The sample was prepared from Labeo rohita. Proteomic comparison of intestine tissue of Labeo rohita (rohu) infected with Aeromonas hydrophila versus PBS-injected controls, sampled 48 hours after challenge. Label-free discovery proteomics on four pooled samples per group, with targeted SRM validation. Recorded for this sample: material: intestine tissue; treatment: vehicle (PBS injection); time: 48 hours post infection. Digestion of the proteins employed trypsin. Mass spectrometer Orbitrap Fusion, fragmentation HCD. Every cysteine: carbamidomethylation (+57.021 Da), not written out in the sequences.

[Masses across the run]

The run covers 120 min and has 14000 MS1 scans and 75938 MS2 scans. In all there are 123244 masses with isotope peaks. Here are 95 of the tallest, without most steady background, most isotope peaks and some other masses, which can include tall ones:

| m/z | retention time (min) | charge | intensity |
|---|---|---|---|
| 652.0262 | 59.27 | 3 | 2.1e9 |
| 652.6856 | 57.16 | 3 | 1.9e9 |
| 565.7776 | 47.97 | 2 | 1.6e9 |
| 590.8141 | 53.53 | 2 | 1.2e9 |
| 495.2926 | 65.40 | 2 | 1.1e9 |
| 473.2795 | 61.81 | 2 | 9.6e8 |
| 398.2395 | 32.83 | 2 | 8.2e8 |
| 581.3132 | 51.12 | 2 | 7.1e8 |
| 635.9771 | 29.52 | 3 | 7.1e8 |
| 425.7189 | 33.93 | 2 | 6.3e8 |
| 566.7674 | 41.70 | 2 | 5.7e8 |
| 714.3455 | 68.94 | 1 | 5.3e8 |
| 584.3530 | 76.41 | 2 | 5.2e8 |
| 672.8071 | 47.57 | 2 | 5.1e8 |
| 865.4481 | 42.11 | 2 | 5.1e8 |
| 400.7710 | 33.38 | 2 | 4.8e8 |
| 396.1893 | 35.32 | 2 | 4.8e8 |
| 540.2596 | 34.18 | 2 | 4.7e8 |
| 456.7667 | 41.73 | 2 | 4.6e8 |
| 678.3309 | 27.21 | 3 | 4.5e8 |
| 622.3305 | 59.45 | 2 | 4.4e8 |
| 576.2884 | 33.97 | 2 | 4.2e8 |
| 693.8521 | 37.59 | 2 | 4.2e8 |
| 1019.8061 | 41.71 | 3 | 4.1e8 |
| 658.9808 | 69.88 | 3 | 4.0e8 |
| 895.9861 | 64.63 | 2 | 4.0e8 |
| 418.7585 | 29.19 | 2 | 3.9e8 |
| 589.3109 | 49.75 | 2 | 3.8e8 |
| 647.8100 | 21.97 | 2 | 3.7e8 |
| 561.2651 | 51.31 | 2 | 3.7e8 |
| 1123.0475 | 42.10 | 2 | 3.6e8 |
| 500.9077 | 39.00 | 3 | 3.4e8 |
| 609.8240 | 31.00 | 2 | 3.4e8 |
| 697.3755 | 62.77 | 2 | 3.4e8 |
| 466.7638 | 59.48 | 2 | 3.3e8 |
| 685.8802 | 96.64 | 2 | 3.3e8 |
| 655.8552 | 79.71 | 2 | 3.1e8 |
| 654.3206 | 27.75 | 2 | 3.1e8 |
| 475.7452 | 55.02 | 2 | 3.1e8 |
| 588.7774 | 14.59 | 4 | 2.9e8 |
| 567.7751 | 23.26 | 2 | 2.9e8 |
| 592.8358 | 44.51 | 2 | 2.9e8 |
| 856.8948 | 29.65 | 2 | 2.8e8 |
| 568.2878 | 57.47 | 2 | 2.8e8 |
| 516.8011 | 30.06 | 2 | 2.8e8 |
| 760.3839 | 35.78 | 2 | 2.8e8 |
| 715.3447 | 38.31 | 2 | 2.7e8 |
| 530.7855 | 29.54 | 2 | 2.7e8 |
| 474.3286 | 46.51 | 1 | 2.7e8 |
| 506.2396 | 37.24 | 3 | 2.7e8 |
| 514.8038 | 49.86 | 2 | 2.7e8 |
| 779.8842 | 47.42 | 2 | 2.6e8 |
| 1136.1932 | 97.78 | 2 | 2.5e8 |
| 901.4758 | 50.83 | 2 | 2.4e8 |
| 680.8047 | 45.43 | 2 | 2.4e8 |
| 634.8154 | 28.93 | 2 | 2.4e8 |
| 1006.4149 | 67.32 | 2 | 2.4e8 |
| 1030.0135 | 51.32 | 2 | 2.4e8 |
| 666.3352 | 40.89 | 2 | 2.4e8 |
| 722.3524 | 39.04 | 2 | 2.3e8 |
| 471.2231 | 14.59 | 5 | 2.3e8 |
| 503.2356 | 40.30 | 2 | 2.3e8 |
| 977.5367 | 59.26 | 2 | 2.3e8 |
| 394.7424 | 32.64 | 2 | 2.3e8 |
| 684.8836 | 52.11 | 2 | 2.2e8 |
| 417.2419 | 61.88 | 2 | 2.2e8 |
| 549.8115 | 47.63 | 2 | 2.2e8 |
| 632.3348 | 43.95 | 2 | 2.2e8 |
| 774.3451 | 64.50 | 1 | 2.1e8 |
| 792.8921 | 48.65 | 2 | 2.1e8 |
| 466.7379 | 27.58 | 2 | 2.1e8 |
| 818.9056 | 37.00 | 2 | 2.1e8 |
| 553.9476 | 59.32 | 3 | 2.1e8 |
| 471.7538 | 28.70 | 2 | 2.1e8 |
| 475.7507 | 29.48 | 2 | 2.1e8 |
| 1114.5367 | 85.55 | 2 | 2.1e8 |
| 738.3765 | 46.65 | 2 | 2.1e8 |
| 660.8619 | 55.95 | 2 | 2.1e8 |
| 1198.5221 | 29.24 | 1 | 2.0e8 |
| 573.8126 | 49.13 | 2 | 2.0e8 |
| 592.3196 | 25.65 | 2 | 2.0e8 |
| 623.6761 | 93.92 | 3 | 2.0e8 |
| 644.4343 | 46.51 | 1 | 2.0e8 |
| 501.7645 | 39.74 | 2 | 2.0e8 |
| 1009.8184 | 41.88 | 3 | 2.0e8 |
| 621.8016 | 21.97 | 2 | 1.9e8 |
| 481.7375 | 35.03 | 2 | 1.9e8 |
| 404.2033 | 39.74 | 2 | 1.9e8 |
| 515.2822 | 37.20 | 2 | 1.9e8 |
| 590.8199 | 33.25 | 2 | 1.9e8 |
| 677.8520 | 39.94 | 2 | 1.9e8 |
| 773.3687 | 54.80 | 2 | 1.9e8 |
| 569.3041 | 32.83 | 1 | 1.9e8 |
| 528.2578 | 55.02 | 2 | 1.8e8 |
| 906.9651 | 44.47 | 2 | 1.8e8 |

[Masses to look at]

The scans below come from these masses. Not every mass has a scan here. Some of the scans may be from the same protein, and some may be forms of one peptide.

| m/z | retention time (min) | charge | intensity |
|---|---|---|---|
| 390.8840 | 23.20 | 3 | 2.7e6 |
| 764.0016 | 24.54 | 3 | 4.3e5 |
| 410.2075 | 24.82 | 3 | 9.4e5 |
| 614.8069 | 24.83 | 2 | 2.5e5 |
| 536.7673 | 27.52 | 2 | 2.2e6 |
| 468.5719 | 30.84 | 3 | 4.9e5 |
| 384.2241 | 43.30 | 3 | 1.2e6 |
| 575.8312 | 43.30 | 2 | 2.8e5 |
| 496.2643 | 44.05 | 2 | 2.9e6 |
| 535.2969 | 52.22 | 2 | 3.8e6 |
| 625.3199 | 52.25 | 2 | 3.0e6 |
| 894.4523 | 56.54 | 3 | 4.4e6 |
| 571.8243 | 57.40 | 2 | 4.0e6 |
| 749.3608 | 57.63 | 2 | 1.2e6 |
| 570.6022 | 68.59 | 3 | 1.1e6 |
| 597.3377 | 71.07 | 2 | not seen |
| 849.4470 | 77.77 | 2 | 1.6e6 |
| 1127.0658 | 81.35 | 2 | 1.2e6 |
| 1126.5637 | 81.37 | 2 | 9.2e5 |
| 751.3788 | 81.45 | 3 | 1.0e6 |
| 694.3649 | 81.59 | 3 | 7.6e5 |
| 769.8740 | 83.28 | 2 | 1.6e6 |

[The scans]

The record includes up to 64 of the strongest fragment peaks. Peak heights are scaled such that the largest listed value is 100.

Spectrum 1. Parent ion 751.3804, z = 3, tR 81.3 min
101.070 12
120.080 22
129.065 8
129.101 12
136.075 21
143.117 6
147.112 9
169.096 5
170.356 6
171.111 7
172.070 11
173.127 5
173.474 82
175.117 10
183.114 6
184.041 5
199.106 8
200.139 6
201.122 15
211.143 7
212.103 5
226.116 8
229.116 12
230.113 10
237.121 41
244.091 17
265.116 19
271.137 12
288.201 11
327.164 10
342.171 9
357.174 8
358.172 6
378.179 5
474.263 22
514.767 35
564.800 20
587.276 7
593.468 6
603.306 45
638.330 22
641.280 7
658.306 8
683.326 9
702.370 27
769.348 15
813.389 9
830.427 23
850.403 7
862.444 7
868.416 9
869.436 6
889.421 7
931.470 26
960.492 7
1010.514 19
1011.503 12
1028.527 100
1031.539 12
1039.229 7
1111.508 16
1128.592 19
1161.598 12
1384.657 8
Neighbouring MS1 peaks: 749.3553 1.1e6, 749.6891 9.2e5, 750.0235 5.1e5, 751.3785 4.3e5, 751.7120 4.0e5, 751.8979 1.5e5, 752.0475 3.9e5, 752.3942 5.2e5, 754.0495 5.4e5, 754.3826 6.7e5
Assigned peaks: 101.070 is imm Q | 120.080 is imm F | 129.065 is int. GA | 136.075 is imm Y | 171.111 is int. PT-CO | 175.117 is y1 | 199.106 is int. PT | 201.122 is int. DL-CO | 211.143 is int. LP | 229.116 is int. DL | 230.113 is int. TQ | 237.121 is a2 | 244.091 is int. GAD | 265.116 is b2 | 288.201 is y2 | 327.164 is int. PTQ | 357.174 is int. QVE | 358.172 is int. TQQ | 474.263 is y4 | 514.767 is y9++ | 603.306 is y5 | 641.280 is b5 | 702.370 is y6 | 769.348 is b6 | 830.427 is y7 | 850.403 is b7-H2O | 868.416 is b7 | 931.470 is y8 | 1010.514 is y9-H2O | 1011.503 is y9-NH3 | 1028.527 is y9 | 1111.508 is b10
Candidates: {"TYFTQQVGADLPTQVEGELR": 0.99}
From: phosphoenolpyruvate carboxykinase (GTP) (ROHU_020910, A0A498N0Y6)

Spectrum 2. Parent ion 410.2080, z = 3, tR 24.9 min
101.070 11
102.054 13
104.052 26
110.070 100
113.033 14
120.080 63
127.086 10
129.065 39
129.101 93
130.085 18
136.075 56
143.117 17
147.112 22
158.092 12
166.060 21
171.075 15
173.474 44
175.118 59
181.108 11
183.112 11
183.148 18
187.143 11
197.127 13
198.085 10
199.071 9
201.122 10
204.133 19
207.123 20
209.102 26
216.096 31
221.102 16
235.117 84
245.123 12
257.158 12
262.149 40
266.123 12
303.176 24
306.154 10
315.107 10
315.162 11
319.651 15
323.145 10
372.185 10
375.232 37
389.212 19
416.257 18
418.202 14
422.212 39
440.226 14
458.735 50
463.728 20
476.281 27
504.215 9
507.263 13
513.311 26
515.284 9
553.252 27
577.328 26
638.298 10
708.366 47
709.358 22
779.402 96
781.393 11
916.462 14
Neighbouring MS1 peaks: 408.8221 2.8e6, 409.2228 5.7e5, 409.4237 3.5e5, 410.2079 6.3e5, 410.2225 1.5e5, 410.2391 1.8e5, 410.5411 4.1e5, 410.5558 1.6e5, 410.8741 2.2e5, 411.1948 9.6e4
Assigned peaks: 104.052 is imm M | 110.070 is imm H | 158.092 is y1-NH3 | 175.118 is y1 | 198.085 is b2-H2O | 199.071 is b2-NH3 | 216.096 is b2 | 245.123 is y2-NH3 | 262.149 is y2 | 306.154 is int. PHA | 375.232 is y3 | 458.735 is y8++ | 476.281 is y4 | 504.215 is b5-NH3 | 507.263 is y9++ | 577.328 is y5 | 708.366 is y6 | 779.402 is y7 | 916.462 is y8
Candidates: {"TNPHAMTTISR": 0.99}
From: phosphoenolpyruvate carboxykinase (GTP) (ROHU_020910, A0A498N0Y6)

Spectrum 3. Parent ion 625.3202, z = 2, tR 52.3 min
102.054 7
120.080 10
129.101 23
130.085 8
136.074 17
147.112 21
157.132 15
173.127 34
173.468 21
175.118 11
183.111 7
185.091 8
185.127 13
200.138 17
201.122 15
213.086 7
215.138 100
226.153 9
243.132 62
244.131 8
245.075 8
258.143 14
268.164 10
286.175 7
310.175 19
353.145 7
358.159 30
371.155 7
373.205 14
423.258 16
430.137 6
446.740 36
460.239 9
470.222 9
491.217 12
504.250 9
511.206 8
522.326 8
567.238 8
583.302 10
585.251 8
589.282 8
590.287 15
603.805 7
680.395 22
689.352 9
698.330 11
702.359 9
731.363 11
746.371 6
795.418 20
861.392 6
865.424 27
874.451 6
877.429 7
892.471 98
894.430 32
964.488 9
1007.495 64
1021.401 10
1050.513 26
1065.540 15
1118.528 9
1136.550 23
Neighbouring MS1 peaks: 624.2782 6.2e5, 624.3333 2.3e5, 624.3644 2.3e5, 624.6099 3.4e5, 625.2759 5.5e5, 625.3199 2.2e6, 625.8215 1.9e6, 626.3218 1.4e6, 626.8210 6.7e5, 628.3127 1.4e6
Assigned peaks: 102.054 is imm E | 129.101 is y1-H2O | 130.085 is y1-NH3 | 136.074 is imm Y | 147.112 is y1 | 173.127 is int. TV-CO | 183.111 is int. TV-H2O | 185.091 is int. DP-CO | 201.122 is int. TV | 213.086 is int. DP | 215.138 is a2 | 243.132 is b2 | 245.075 is int. ED | 258.143 is int. GTV | 310.175 is y2 | 358.159 is b3 | 371.155 is int. PDGT | 423.258 is y3 | 446.740 is y8++ | 470.222 is int. PDGTV | 504.250 is y9++ | 522.326 is y4 | 583.302 is int. PDGTVL | 680.395 is y6 | 795.418 is y7 | 892.471 is y8 | 1007.495 is y9 | 1118.528 is y10-H2O | 1136.550 is y10
Candidates: {"LEDPDGTVLYK": 0.99}
From: Transmembrane emp24 domain-containing protein 7 (H4Q32_007632, A0ABQ8MGB0)

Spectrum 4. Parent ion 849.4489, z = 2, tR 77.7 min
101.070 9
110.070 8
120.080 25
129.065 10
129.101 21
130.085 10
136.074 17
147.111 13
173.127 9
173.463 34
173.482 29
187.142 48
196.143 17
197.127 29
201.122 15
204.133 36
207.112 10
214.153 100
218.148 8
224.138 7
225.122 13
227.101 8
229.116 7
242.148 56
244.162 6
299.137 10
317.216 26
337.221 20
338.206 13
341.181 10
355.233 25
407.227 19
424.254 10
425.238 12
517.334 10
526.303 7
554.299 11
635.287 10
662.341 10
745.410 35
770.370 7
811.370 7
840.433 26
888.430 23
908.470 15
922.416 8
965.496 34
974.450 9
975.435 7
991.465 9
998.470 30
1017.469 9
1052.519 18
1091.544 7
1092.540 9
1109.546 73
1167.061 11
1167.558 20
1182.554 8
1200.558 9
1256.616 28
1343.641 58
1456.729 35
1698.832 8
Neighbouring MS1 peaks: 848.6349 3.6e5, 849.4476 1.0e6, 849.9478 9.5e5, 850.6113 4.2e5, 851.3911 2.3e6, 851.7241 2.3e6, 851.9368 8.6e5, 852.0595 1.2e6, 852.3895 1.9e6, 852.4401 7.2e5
Assigned peaks: 101.070 is a1 | 120.080 is imm F | 129.101 is y1-H2O | 130.085 is y1-NH3 | 136.074 is imm Y | 147.111 is y1 | 173.127 is int. LS-CO | 201.122 is int. LS | 204.133 is y2 | 214.153 is a2 | 224.138 is b2-H2O | 225.122 is b2-NH3 | 242.148 is b2 | 317.216 is y3 | 337.221 is b3-H2O | 338.206 is b3-NH3 | 355.233 is b3 | 424.254 is b4-H2O | 425.238 is b4-NH3 | 517.334 is y5 | 745.410 is y8 | 840.433 is prec-H2O++ | 908.470 is y9 | 965.496 is y10 | 1052.519 is y11 | 1091.544 is y12-H2O | 1092.540 is y12-H2O isotope | 1109.546 is y12 | 1256.616 is y13 | 1343.641 is y14 | 1456.729 is y15
Candidates: {"QILSFGSGYGGNSLLGK": 0.99}
From: phosphoenolpyruvate carboxykinase (GTP) (ROHU_020910, A0A498N0Y6)

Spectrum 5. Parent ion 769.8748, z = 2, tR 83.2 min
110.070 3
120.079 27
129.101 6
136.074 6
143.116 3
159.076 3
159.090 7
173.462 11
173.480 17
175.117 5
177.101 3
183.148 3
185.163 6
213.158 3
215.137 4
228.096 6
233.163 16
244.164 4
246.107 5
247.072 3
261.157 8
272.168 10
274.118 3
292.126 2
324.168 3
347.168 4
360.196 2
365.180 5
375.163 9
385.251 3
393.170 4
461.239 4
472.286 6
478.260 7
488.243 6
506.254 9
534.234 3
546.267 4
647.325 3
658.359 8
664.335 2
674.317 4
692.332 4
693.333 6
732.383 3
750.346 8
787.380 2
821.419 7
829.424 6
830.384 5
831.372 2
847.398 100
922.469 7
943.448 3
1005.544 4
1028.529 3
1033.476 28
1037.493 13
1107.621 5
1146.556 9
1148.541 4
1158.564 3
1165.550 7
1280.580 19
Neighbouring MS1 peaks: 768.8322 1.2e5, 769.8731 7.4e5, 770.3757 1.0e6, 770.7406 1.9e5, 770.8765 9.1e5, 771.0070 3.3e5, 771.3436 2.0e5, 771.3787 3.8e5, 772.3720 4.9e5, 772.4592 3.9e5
Assigned peaks: 120.079 is imm F | 159.076 is b2 | 159.090 is imm W | 175.117 is y1 | 228.096 is b3-H2O | 233.163 is int. FL-CO | 246.107 is b3 | 261.157 is int. FL | 274.118 is int. GSF-H2O | 292.126 is int. GSF | 360.196 is y3 | 365.180 is a4 | 375.163 is b4-H2O | 393.170 is b4 | 478.260 is a5 | 488.243 is b5-H2O | 506.254 is b5 | 546.267 is y5 | 647.325 is y11++ | 664.335 is a6 | 674.317 is b6-H2O | 692.332 is b6 | 693.333 is y6 | 750.346 is y7 | 830.384 is y8-NH3 | 847.398 is y8 | 1033.476 is y9 | 1146.556 is y10
Candidates: {"TGSFLWPGFGENAR": 0.99}
From: phosphoenolpyruvate carboxykinase (GTP) (ROHU_020910, A0A498N0Y6)

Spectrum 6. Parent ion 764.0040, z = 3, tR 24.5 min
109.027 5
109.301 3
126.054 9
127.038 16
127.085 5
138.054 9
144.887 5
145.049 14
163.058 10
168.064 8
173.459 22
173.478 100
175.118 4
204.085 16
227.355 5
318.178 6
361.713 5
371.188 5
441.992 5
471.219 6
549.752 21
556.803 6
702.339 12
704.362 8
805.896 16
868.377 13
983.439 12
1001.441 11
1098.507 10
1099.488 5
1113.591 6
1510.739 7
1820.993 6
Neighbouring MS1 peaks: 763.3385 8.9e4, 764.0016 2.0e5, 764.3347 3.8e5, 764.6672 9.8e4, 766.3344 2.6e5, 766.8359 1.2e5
Assigned peaks: none
Candidates: not identified

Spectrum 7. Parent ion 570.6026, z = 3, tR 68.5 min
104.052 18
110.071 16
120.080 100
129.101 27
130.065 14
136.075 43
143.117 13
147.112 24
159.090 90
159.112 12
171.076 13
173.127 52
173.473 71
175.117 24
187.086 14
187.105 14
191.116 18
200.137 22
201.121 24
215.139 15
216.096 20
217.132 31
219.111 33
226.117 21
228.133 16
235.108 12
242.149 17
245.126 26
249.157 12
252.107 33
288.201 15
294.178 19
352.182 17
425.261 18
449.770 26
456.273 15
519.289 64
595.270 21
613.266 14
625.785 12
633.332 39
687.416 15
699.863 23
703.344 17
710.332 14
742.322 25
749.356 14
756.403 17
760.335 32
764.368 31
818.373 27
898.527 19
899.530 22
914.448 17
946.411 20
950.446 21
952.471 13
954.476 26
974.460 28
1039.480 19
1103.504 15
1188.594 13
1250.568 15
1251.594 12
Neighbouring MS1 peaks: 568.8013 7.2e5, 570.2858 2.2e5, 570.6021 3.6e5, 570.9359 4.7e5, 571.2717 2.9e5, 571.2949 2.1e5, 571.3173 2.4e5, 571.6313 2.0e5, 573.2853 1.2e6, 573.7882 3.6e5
Assigned peaks: 110.071 is imm H | 120.080 is imm F | 136.075 is imm Y | 175.117 is y1 | 216.096 is b2 | 288.201 is y2 | 352.182 is y5++ | 425.261 is y3 | 625.785 is y10++ | 703.344 is y5 | 818.373 is y6 | 974.460 is y8 | 1103.504 is y9 | 1250.568 is y10
Candidates: {"TNPFFEGVDYDHIR": 0.99}
From: non-specific serine/threonine protein kinase (H4Q32_007303, A0ABQ8MFK3)
Likely interfering peptide: NHPYTFWMNPQFK/3 at m/z 570.60, with 147.112 is y1 | 252.107 is b2 | 294.178 is y2 | 519.289 is y4 | 613.266 is b5 | 633.332 is y5 | 760.335 is b6 | 764.368 is y6 | 946.411 is b7 | 950.446 is y7

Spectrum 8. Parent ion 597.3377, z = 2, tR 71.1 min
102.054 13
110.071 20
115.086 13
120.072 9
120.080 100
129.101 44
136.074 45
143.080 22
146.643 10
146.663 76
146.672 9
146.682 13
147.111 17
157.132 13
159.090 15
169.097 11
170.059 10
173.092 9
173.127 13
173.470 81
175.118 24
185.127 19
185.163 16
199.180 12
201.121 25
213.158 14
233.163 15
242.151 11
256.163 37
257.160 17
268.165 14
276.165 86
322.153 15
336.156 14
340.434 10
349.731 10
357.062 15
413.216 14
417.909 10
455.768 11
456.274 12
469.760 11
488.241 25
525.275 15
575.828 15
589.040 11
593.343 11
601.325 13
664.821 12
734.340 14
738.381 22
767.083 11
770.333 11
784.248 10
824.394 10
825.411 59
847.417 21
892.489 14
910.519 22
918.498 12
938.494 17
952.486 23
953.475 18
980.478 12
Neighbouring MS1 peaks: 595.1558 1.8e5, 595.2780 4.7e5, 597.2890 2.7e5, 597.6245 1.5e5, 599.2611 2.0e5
Assigned peaks: 110.071 is imm H | 115.086 is a1 | 143.080 is b1 | 175.118 is y1 | 256.163 is b2 | 276.165 is y2 | 413.216 is y7++ | 456.274 is b4 | 469.760 is y8++ | 488.241 is y4 | 593.343 is b5 | 601.325 is y5 | 738.381 is y6 | 825.411 is y7 | 918.498 is b8 | 938.494 is y8
Candidates: {"(+43.01)-VLISHLPDTR": 0.85, "something else": 0.15}
From: phosphoenolpyruvate carboxykinase (GTP) (ROHU_020910, A0A498N0Y6)

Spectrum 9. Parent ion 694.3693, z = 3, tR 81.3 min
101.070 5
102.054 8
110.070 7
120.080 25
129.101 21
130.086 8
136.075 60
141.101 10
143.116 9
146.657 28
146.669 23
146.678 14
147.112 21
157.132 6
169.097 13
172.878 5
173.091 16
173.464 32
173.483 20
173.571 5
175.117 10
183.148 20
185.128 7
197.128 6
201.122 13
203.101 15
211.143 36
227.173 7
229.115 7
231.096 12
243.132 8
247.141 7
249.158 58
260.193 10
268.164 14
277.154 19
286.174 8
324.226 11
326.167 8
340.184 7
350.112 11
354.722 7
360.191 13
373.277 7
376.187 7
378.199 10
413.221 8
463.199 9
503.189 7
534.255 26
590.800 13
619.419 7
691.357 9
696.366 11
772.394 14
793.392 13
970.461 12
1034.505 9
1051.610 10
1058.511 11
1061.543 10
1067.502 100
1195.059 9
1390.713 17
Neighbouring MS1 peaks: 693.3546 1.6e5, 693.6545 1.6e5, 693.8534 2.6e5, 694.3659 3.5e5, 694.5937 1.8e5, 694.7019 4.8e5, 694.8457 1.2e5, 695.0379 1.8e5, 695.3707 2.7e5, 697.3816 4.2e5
Assigned peaks: 102.054 is imm E | 110.070 is imm H | 136.075 is imm Y | 175.117 is y1 | 249.158 is a2 | 268.164 is int. LTA-H2O | 277.154 is b2 | 286.174 is int. LTA | 324.226 is int. PLL | 340.184 is int. LEP | 360.191 is b3-H2O | 378.199 is b3 | 413.221 is y3 | 534.255 is y9++ | 590.800 is y10++ | 691.357 is b6 | 970.461 is y8 | 1067.502 is y9 | 1390.713 is y12
Candidates: {"YLTALEPLLPADELEHTR": 0.90}
From: Carnitine O-acetyltransferase (H4Q32_031105, A0ABQ8L2A5)

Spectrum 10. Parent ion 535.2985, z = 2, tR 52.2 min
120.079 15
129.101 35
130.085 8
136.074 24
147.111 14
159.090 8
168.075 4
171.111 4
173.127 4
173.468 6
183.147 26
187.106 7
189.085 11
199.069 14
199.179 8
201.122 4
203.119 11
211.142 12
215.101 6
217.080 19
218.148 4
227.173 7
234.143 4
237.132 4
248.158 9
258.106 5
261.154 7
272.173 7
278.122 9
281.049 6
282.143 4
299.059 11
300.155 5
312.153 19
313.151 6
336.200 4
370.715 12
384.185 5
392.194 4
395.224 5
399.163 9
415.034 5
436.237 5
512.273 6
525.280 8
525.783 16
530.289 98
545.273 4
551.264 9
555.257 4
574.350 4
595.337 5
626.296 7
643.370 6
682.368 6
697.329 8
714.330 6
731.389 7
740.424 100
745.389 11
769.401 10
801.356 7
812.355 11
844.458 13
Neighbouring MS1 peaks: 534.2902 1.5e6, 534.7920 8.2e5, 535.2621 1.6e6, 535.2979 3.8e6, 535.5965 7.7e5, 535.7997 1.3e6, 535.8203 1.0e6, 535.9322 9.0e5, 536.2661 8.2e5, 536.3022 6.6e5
Assigned peaks: 129.101 is y1-H2O | 130.085 is y1-NH3 | 147.111 is y1 | 183.147 is int. IP-CO | 189.085 is a2 | 199.069 is b2-H2O | 201.122 is y2-NH3 | 211.142 is int. IP | 217.080 is b2 | 218.148 is y2 | 312.153 is b3-H2O | 370.715 is y8++ | 384.185 is int. PTGGA | 512.273 is y6-H2O | 530.289 is y6 | 643.370 is y7 | 740.424 is y8
Candidates: {"DTIPIPTGGAK": 0.99}
From: phosphoenolpyruvate carboxykinase (GTP) (ROHU_020910, A0A498N0Y6)
Likely interfering peptide: QGLSSSIFTK/2 at m/z 534.29, with 248.158 is y2 | 395.224 is y3 | 595.337 is y5 | 682.368 is y6 | 769.401 is y7

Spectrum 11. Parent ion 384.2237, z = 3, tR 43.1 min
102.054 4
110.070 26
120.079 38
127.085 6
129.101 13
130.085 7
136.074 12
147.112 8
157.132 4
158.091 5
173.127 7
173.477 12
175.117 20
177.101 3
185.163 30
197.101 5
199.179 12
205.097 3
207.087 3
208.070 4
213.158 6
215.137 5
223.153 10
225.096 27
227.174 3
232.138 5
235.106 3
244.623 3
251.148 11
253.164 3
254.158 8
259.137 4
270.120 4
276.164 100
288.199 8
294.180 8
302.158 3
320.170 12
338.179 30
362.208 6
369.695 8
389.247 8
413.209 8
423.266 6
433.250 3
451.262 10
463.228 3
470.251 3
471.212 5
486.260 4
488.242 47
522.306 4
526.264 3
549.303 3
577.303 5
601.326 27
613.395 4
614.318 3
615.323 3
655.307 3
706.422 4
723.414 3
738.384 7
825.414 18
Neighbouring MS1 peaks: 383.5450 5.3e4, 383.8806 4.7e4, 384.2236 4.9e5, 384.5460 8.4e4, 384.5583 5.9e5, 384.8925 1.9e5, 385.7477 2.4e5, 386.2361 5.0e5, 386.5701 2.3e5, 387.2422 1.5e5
Against scan 8, this peptide measures about 43.01 Da lighter. Shared peaks include that scan's y1, y2, y4, y5, y6, y7 and y7++. Shifted by that mass: scan 8's b2 to 213.158.
Assigned peaks: 110.070 is imm H | 158.091 is y1-NH3 | 175.117 is y1 | 185.163 is a2 | 197.101 is int. SH-CO | 199.179 is int. LI-CO | 207.087 is int. SH-H2O | 213.158 is b2 | 223.153 is int. HL-CO | 225.096 is int. SH | 227.174 is int. LI | 244.623 is y4++ | 251.148 is int. HL | 259.137 is y2-NH3 | 276.164 is y2 | 320.170 is int. ISH-H2O | 338.179 is int. ISH | 369.695 is y6++ | 413.209 is y7++ | 451.262 is int. LISH | 463.228 is int. HLPD | 471.212 is y4-NH3 | 488.242 is y4 | 601.326 is y5 | 738.384 is y6 | 825.414 is y7
Candidates: {"VLISHLPDTR": 0.99}
From: phosphoenolpyruvate carboxykinase (GTP) (ROHU_020910, A0A498N0Y6)

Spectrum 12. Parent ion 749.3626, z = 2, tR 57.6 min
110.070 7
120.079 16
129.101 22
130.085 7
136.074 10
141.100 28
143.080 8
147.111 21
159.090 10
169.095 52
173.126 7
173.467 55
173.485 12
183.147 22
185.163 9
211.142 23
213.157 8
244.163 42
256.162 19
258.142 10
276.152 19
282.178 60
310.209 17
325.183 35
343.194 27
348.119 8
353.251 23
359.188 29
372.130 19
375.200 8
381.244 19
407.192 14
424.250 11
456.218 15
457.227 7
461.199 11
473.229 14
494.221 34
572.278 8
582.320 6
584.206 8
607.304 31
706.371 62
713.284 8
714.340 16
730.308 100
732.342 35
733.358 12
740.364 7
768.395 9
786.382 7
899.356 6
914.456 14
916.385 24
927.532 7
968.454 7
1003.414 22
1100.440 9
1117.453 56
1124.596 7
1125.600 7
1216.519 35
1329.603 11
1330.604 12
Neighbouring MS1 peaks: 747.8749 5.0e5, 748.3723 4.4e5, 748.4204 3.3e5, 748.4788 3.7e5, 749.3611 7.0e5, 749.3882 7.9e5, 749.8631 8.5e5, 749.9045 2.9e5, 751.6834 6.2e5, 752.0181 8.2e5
Assigned peaks: 129.101 is y1-H2O | 130.085 is y1-NH3 | 141.100 is a2 | 147.111 is y1 | 159.090 is imm W | 169.095 is b2 | 183.147 is int. PL-CO | 185.163 is int. LV-CO | 211.142 is int. PL | 213.157 is int. LV | 282.178 is b3 | 310.209 is int. PLV | 353.251 is a4 | 359.188 is y3 | 372.130 is int. PCN | 381.244 is b4 | 424.250 is int. PLVN | 473.229 is y4 | 582.320 is b6 | 584.206 is int. PCNPD | 713.284 is y6-NH3 | 730.308 is y6 | 768.395 is b7 | 899.356 is y7-NH3 | 916.385 is y7 | 1003.414 is y8 | 1100.440 is y9-NH3 | 1117.453 is y9 | 1216.519 is y10 | 1329.603 is y11 | 1330.604 is y11 isotope
Candidates: {"APLVNSWPCNPDK": 0.99}
From: phosphoenolpyruvate carboxykinase (GTP) (ROHU_020910, A0A498N0Y6)

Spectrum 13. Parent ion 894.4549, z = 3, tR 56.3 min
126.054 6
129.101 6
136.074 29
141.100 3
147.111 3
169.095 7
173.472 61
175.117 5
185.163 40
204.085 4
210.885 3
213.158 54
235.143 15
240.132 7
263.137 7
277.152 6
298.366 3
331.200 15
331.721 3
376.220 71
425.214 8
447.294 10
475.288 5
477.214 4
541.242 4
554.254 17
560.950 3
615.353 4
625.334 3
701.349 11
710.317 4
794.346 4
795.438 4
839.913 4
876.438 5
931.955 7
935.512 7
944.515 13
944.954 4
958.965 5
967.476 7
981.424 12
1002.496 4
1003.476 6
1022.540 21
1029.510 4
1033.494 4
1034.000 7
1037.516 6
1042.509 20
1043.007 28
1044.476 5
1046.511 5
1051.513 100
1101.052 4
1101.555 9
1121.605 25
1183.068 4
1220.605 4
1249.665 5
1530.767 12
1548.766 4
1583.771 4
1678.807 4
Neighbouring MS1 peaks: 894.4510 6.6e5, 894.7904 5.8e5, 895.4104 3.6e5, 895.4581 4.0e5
Assigned peaks: none
Candidates: not identified

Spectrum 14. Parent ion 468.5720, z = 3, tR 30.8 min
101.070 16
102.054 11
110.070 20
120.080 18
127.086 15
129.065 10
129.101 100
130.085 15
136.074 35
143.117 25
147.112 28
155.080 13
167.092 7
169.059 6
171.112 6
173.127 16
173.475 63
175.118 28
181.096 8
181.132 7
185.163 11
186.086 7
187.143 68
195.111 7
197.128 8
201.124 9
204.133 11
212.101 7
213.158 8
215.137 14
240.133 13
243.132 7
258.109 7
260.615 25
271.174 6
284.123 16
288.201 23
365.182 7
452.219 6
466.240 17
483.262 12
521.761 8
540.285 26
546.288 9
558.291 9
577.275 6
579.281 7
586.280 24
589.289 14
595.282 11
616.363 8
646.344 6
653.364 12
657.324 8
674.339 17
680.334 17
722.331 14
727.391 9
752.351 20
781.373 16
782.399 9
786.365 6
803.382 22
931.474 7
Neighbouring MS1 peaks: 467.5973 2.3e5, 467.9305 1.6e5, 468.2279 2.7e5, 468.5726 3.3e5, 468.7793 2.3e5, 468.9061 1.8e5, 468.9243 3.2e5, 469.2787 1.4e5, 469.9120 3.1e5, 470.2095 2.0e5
Assigned peaks: 101.070 is imm Q | 102.054 is imm E | 175.118 is y1 | 187.143 is a2 | 197.128 is b2-H2O | 215.137 is b2 | 271.174 is y2-NH3 | 288.201 is y2 | 466.240 is y7++ | 521.761 is y8-H2O++ | 546.288 is y4 | 586.280 is y9-H2O++ | 595.282 is y9++ | 657.324 is y5-NH3 | 674.339 is y5 | 786.365 is y6-NH3 | 803.382 is y6 | 931.474 is y7
Candidates: {"TLEEKEQEELR": 0.99}
From: RNA helicase (H4Q32_015991, A0ABQ8LGW7)

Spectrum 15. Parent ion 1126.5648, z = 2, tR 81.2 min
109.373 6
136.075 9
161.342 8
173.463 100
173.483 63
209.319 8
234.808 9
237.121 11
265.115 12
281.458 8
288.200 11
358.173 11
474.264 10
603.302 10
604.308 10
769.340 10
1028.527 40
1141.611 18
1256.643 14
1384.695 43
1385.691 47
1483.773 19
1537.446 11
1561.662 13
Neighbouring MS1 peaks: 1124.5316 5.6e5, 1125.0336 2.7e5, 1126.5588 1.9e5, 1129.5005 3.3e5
The same neutral mass as scan 1, in a different charge state and at about the same time. Recurring here: scan 1's b2, b6, y2, y4, y5 and y9.
Assigned peaks: 136.075 is imm Y | 237.121 is a2 | 265.115 is b2 | 288.200 is y2 | 474.264 is y4 | 603.302 is y5 | 769.340 is b6 | 1028.527 is y9 | 1141.611 is y10 | 1256.643 is y11 | 1384.695 is y13 | 1385.691 is y13 isotope | 1483.773 is y14
Candidates: {"TYFTQQVGADLPTQVEGELR": 0.90}
From: phosphoenolpyruvate carboxykinase (GTP) (ROHU_020910, A0A498N0Y6)

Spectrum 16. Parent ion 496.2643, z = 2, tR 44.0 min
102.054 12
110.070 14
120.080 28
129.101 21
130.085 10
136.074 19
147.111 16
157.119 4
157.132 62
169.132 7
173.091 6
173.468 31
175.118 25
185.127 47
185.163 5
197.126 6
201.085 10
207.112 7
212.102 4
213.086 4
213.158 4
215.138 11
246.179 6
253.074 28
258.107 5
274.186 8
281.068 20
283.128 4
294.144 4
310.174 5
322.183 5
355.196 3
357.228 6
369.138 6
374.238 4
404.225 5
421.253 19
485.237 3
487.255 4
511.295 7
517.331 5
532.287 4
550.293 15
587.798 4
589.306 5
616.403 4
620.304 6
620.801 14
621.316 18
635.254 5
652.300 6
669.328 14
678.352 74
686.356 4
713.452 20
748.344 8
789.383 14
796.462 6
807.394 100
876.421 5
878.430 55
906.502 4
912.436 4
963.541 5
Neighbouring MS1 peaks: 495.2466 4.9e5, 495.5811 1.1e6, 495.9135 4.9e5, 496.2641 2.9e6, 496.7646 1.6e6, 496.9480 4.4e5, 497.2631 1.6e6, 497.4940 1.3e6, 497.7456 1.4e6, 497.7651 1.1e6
Assigned peaks: 102.054 is imm E | 120.080 is imm F | 157.132 is a2 | 173.091 is int. AE-CO | 175.118 is y1 | 185.127 is b2 | 201.085 is int. AE | 258.107 is int. AEG | 274.186 is y2 | 404.225 is y3-NH3 | 421.253 is y3 | 487.255 is prec-H2O++ | 532.287 is y4-H2O | 550.293 is y4 | 678.352 is y6 | 789.383 is y7-H2O | 807.394 is y7 | 878.430 is y8
Candidates: {"LAEGAEFVR": 0.99}
From: phosphoenolpyruvate carboxykinase (GTP) (ROHU_020910, A0A498N0Y6)

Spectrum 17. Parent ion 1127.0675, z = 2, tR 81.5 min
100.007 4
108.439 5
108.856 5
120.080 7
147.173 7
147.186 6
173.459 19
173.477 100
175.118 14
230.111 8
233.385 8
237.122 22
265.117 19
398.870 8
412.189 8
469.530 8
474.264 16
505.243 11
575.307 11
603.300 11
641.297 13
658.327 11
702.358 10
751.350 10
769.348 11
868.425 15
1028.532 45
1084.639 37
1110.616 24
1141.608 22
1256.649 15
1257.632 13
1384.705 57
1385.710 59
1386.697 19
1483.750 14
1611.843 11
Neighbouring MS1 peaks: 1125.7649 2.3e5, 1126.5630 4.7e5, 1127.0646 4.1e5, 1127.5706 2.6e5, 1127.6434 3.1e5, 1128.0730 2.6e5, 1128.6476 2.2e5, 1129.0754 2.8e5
Assigned peaks: 120.080 is imm F | 175.118 is y1 | 230.111 is int. TQ | 237.122 is a2 | 265.117 is b2 | 412.189 is b3 | 474.264 is y4 | 603.300 is y5 | 641.297 is b5 | 751.350 is b6-H2O | 769.348 is b6 | 868.425 is b7 | 1028.532 is y9 | 1141.608 is y10 | 1256.649 is y11 | 1384.705 is y13 | 1385.710 is y13 isotope | 1483.750 is y14 | 1611.843 is y15
Candidates: {"TYFTQQVGADLPTQVEGELR picked at isotope +1": 0.99}
From: phosphoenolpyruvate carboxykinase (GTP) (ROHU_020910, A0A498N0Y6)

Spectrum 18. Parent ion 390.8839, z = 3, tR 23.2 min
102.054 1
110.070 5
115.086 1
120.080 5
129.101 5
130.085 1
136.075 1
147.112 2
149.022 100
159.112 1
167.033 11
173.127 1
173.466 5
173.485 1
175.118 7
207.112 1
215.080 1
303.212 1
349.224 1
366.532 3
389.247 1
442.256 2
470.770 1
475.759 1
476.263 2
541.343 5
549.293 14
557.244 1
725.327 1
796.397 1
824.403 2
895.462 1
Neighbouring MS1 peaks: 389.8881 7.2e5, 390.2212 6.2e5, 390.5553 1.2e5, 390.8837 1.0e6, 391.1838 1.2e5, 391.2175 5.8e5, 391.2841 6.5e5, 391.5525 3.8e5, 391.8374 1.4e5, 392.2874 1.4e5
Assigned peaks: none
Candidates: unidentified

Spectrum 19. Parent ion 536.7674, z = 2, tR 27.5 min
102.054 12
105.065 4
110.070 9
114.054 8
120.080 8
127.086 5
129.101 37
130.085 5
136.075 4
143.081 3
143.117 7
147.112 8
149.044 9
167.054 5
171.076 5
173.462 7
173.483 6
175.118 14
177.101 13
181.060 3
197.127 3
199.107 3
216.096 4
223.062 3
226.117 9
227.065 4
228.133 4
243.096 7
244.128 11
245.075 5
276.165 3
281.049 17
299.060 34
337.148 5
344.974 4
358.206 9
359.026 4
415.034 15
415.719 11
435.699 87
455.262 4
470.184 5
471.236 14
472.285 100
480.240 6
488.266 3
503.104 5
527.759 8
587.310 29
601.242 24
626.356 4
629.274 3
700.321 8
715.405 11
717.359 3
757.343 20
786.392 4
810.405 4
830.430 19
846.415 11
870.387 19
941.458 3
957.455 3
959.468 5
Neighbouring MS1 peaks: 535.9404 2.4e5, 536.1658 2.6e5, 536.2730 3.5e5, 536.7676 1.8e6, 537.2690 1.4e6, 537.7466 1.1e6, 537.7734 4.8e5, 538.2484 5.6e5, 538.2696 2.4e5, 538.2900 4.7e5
Assigned peaks: 102.054 is imm E | 114.054 is b1 | 175.118 is y1 | 228.133 is y4-NH3++ | 243.096 is b2 | 276.165 is y2 | 358.206 is y6++ | 415.719 is y7++ | 455.262 is y4-NH3 | 471.236 is y8-H2O++ | 472.285 is y4 | 480.240 is y8++ | 527.759 is prec-H2O++ | 587.310 is y5 | 601.242 is b5 | 715.405 is y6 | 830.430 is y7 | 941.458 is y8-H2O | 959.468 is y8
Candidates: {"(+42.01)-AEDKDPVTR": 0.99}
From: Uncharacterized protein (ROHU_005849, A0A498N1K5)

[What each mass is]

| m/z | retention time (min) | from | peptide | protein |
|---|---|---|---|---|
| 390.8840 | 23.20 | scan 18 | unassigned | - |
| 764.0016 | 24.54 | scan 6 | unassigned | - |
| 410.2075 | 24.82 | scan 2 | TNPHAMTTISR | phosphoenolpyruvate carboxykinase (GTP) (A0A498N0Y6) |
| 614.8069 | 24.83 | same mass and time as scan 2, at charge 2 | TNPHAMTTISR | phosphoenolpyruvate carboxykinase (GTP) (A0A498N0Y6) |
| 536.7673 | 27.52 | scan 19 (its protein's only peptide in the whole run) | (+42.01)-AEDKDPVTR | Uncharacterized protein (A0A498N1K5) (rests on one peptide) |
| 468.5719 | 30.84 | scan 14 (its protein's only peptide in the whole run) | TLEEKEQEELR | RNA helicase (A0ABQ8LGW7) (rests on one peptide) |
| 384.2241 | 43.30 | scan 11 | VLISHLPDTR | phosphoenolpyruvate carboxykinase (GTP) (A0A498N0Y6) |
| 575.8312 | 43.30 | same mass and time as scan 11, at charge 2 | VLISHLPDTR | phosphoenolpyruvate carboxykinase (GTP) (A0A498N0Y6) |
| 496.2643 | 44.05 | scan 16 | LAEGAEFVR | phosphoenolpyruvate carboxykinase (GTP) (A0A498N0Y6) |
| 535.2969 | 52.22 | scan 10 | DTIPIPTGGAK | phosphoenolpyruvate carboxykinase (GTP) (A0A498N0Y6) |
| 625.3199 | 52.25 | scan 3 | LEDPDGTVLYK | Transmembrane emp24 domain-containing protein 7 (A0ABQ8MGB0) |
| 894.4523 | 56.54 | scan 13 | unassigned | - |
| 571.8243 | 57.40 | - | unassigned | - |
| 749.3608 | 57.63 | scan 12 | APLVNSWPCNPDK | phosphoenolpyruvate carboxykinase (GTP) (A0A498N0Y6) |
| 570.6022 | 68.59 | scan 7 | TNPFFEGVDYDHIR | non-specific serine/threonine protein kinase (A0ABQ8MFK3) |
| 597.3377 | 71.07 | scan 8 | (+43.01)-VLISHLPDTR | phosphoenolpyruvate carboxykinase (GTP) (A0A498N0Y6) |
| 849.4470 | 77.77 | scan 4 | QILSFGSGYGGNSLLGK | phosphoenolpyruvate carboxykinase (GTP) (A0A498N0Y6) |
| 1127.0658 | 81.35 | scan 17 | TYFTQQVGADLPTQVEGELR picked at isotope +1 | phosphoenolpyruvate carboxykinase (GTP) (A0A498N0Y6) |
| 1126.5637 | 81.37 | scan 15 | TYFTQQVGADLPTQVEGELR | phosphoenolpyruvate carboxykinase (GTP) (A0A498N0Y6) |
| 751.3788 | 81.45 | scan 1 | TYFTQQVGADLPTQVEGELR | phosphoenolpyruvate carboxykinase (GTP) (A0A498N0Y6) |
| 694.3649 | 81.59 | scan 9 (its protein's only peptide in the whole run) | YLTALEPLLPADELEHTR | Carnitine O-acetyltransferase (A0ABQ8L2A5) (rests on one peptide) |
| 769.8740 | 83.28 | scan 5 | TGSFLWPGFGENAR | phosphoenolpyruvate carboxykinase (GTP) (A0A498N0Y6) |

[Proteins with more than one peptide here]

- Scans 1, 2, 4, 5, 8, 10, 11, 12, 15, 16 and 17: 8 peptides of phosphoenolpyruvate carboxykinase (GTP) (ROHU_020910, A0A498N0Y6). These scans cover residues 37-47, 121-129, 142-181, 281-291, 461-474 and 537-556 of its 564 residues.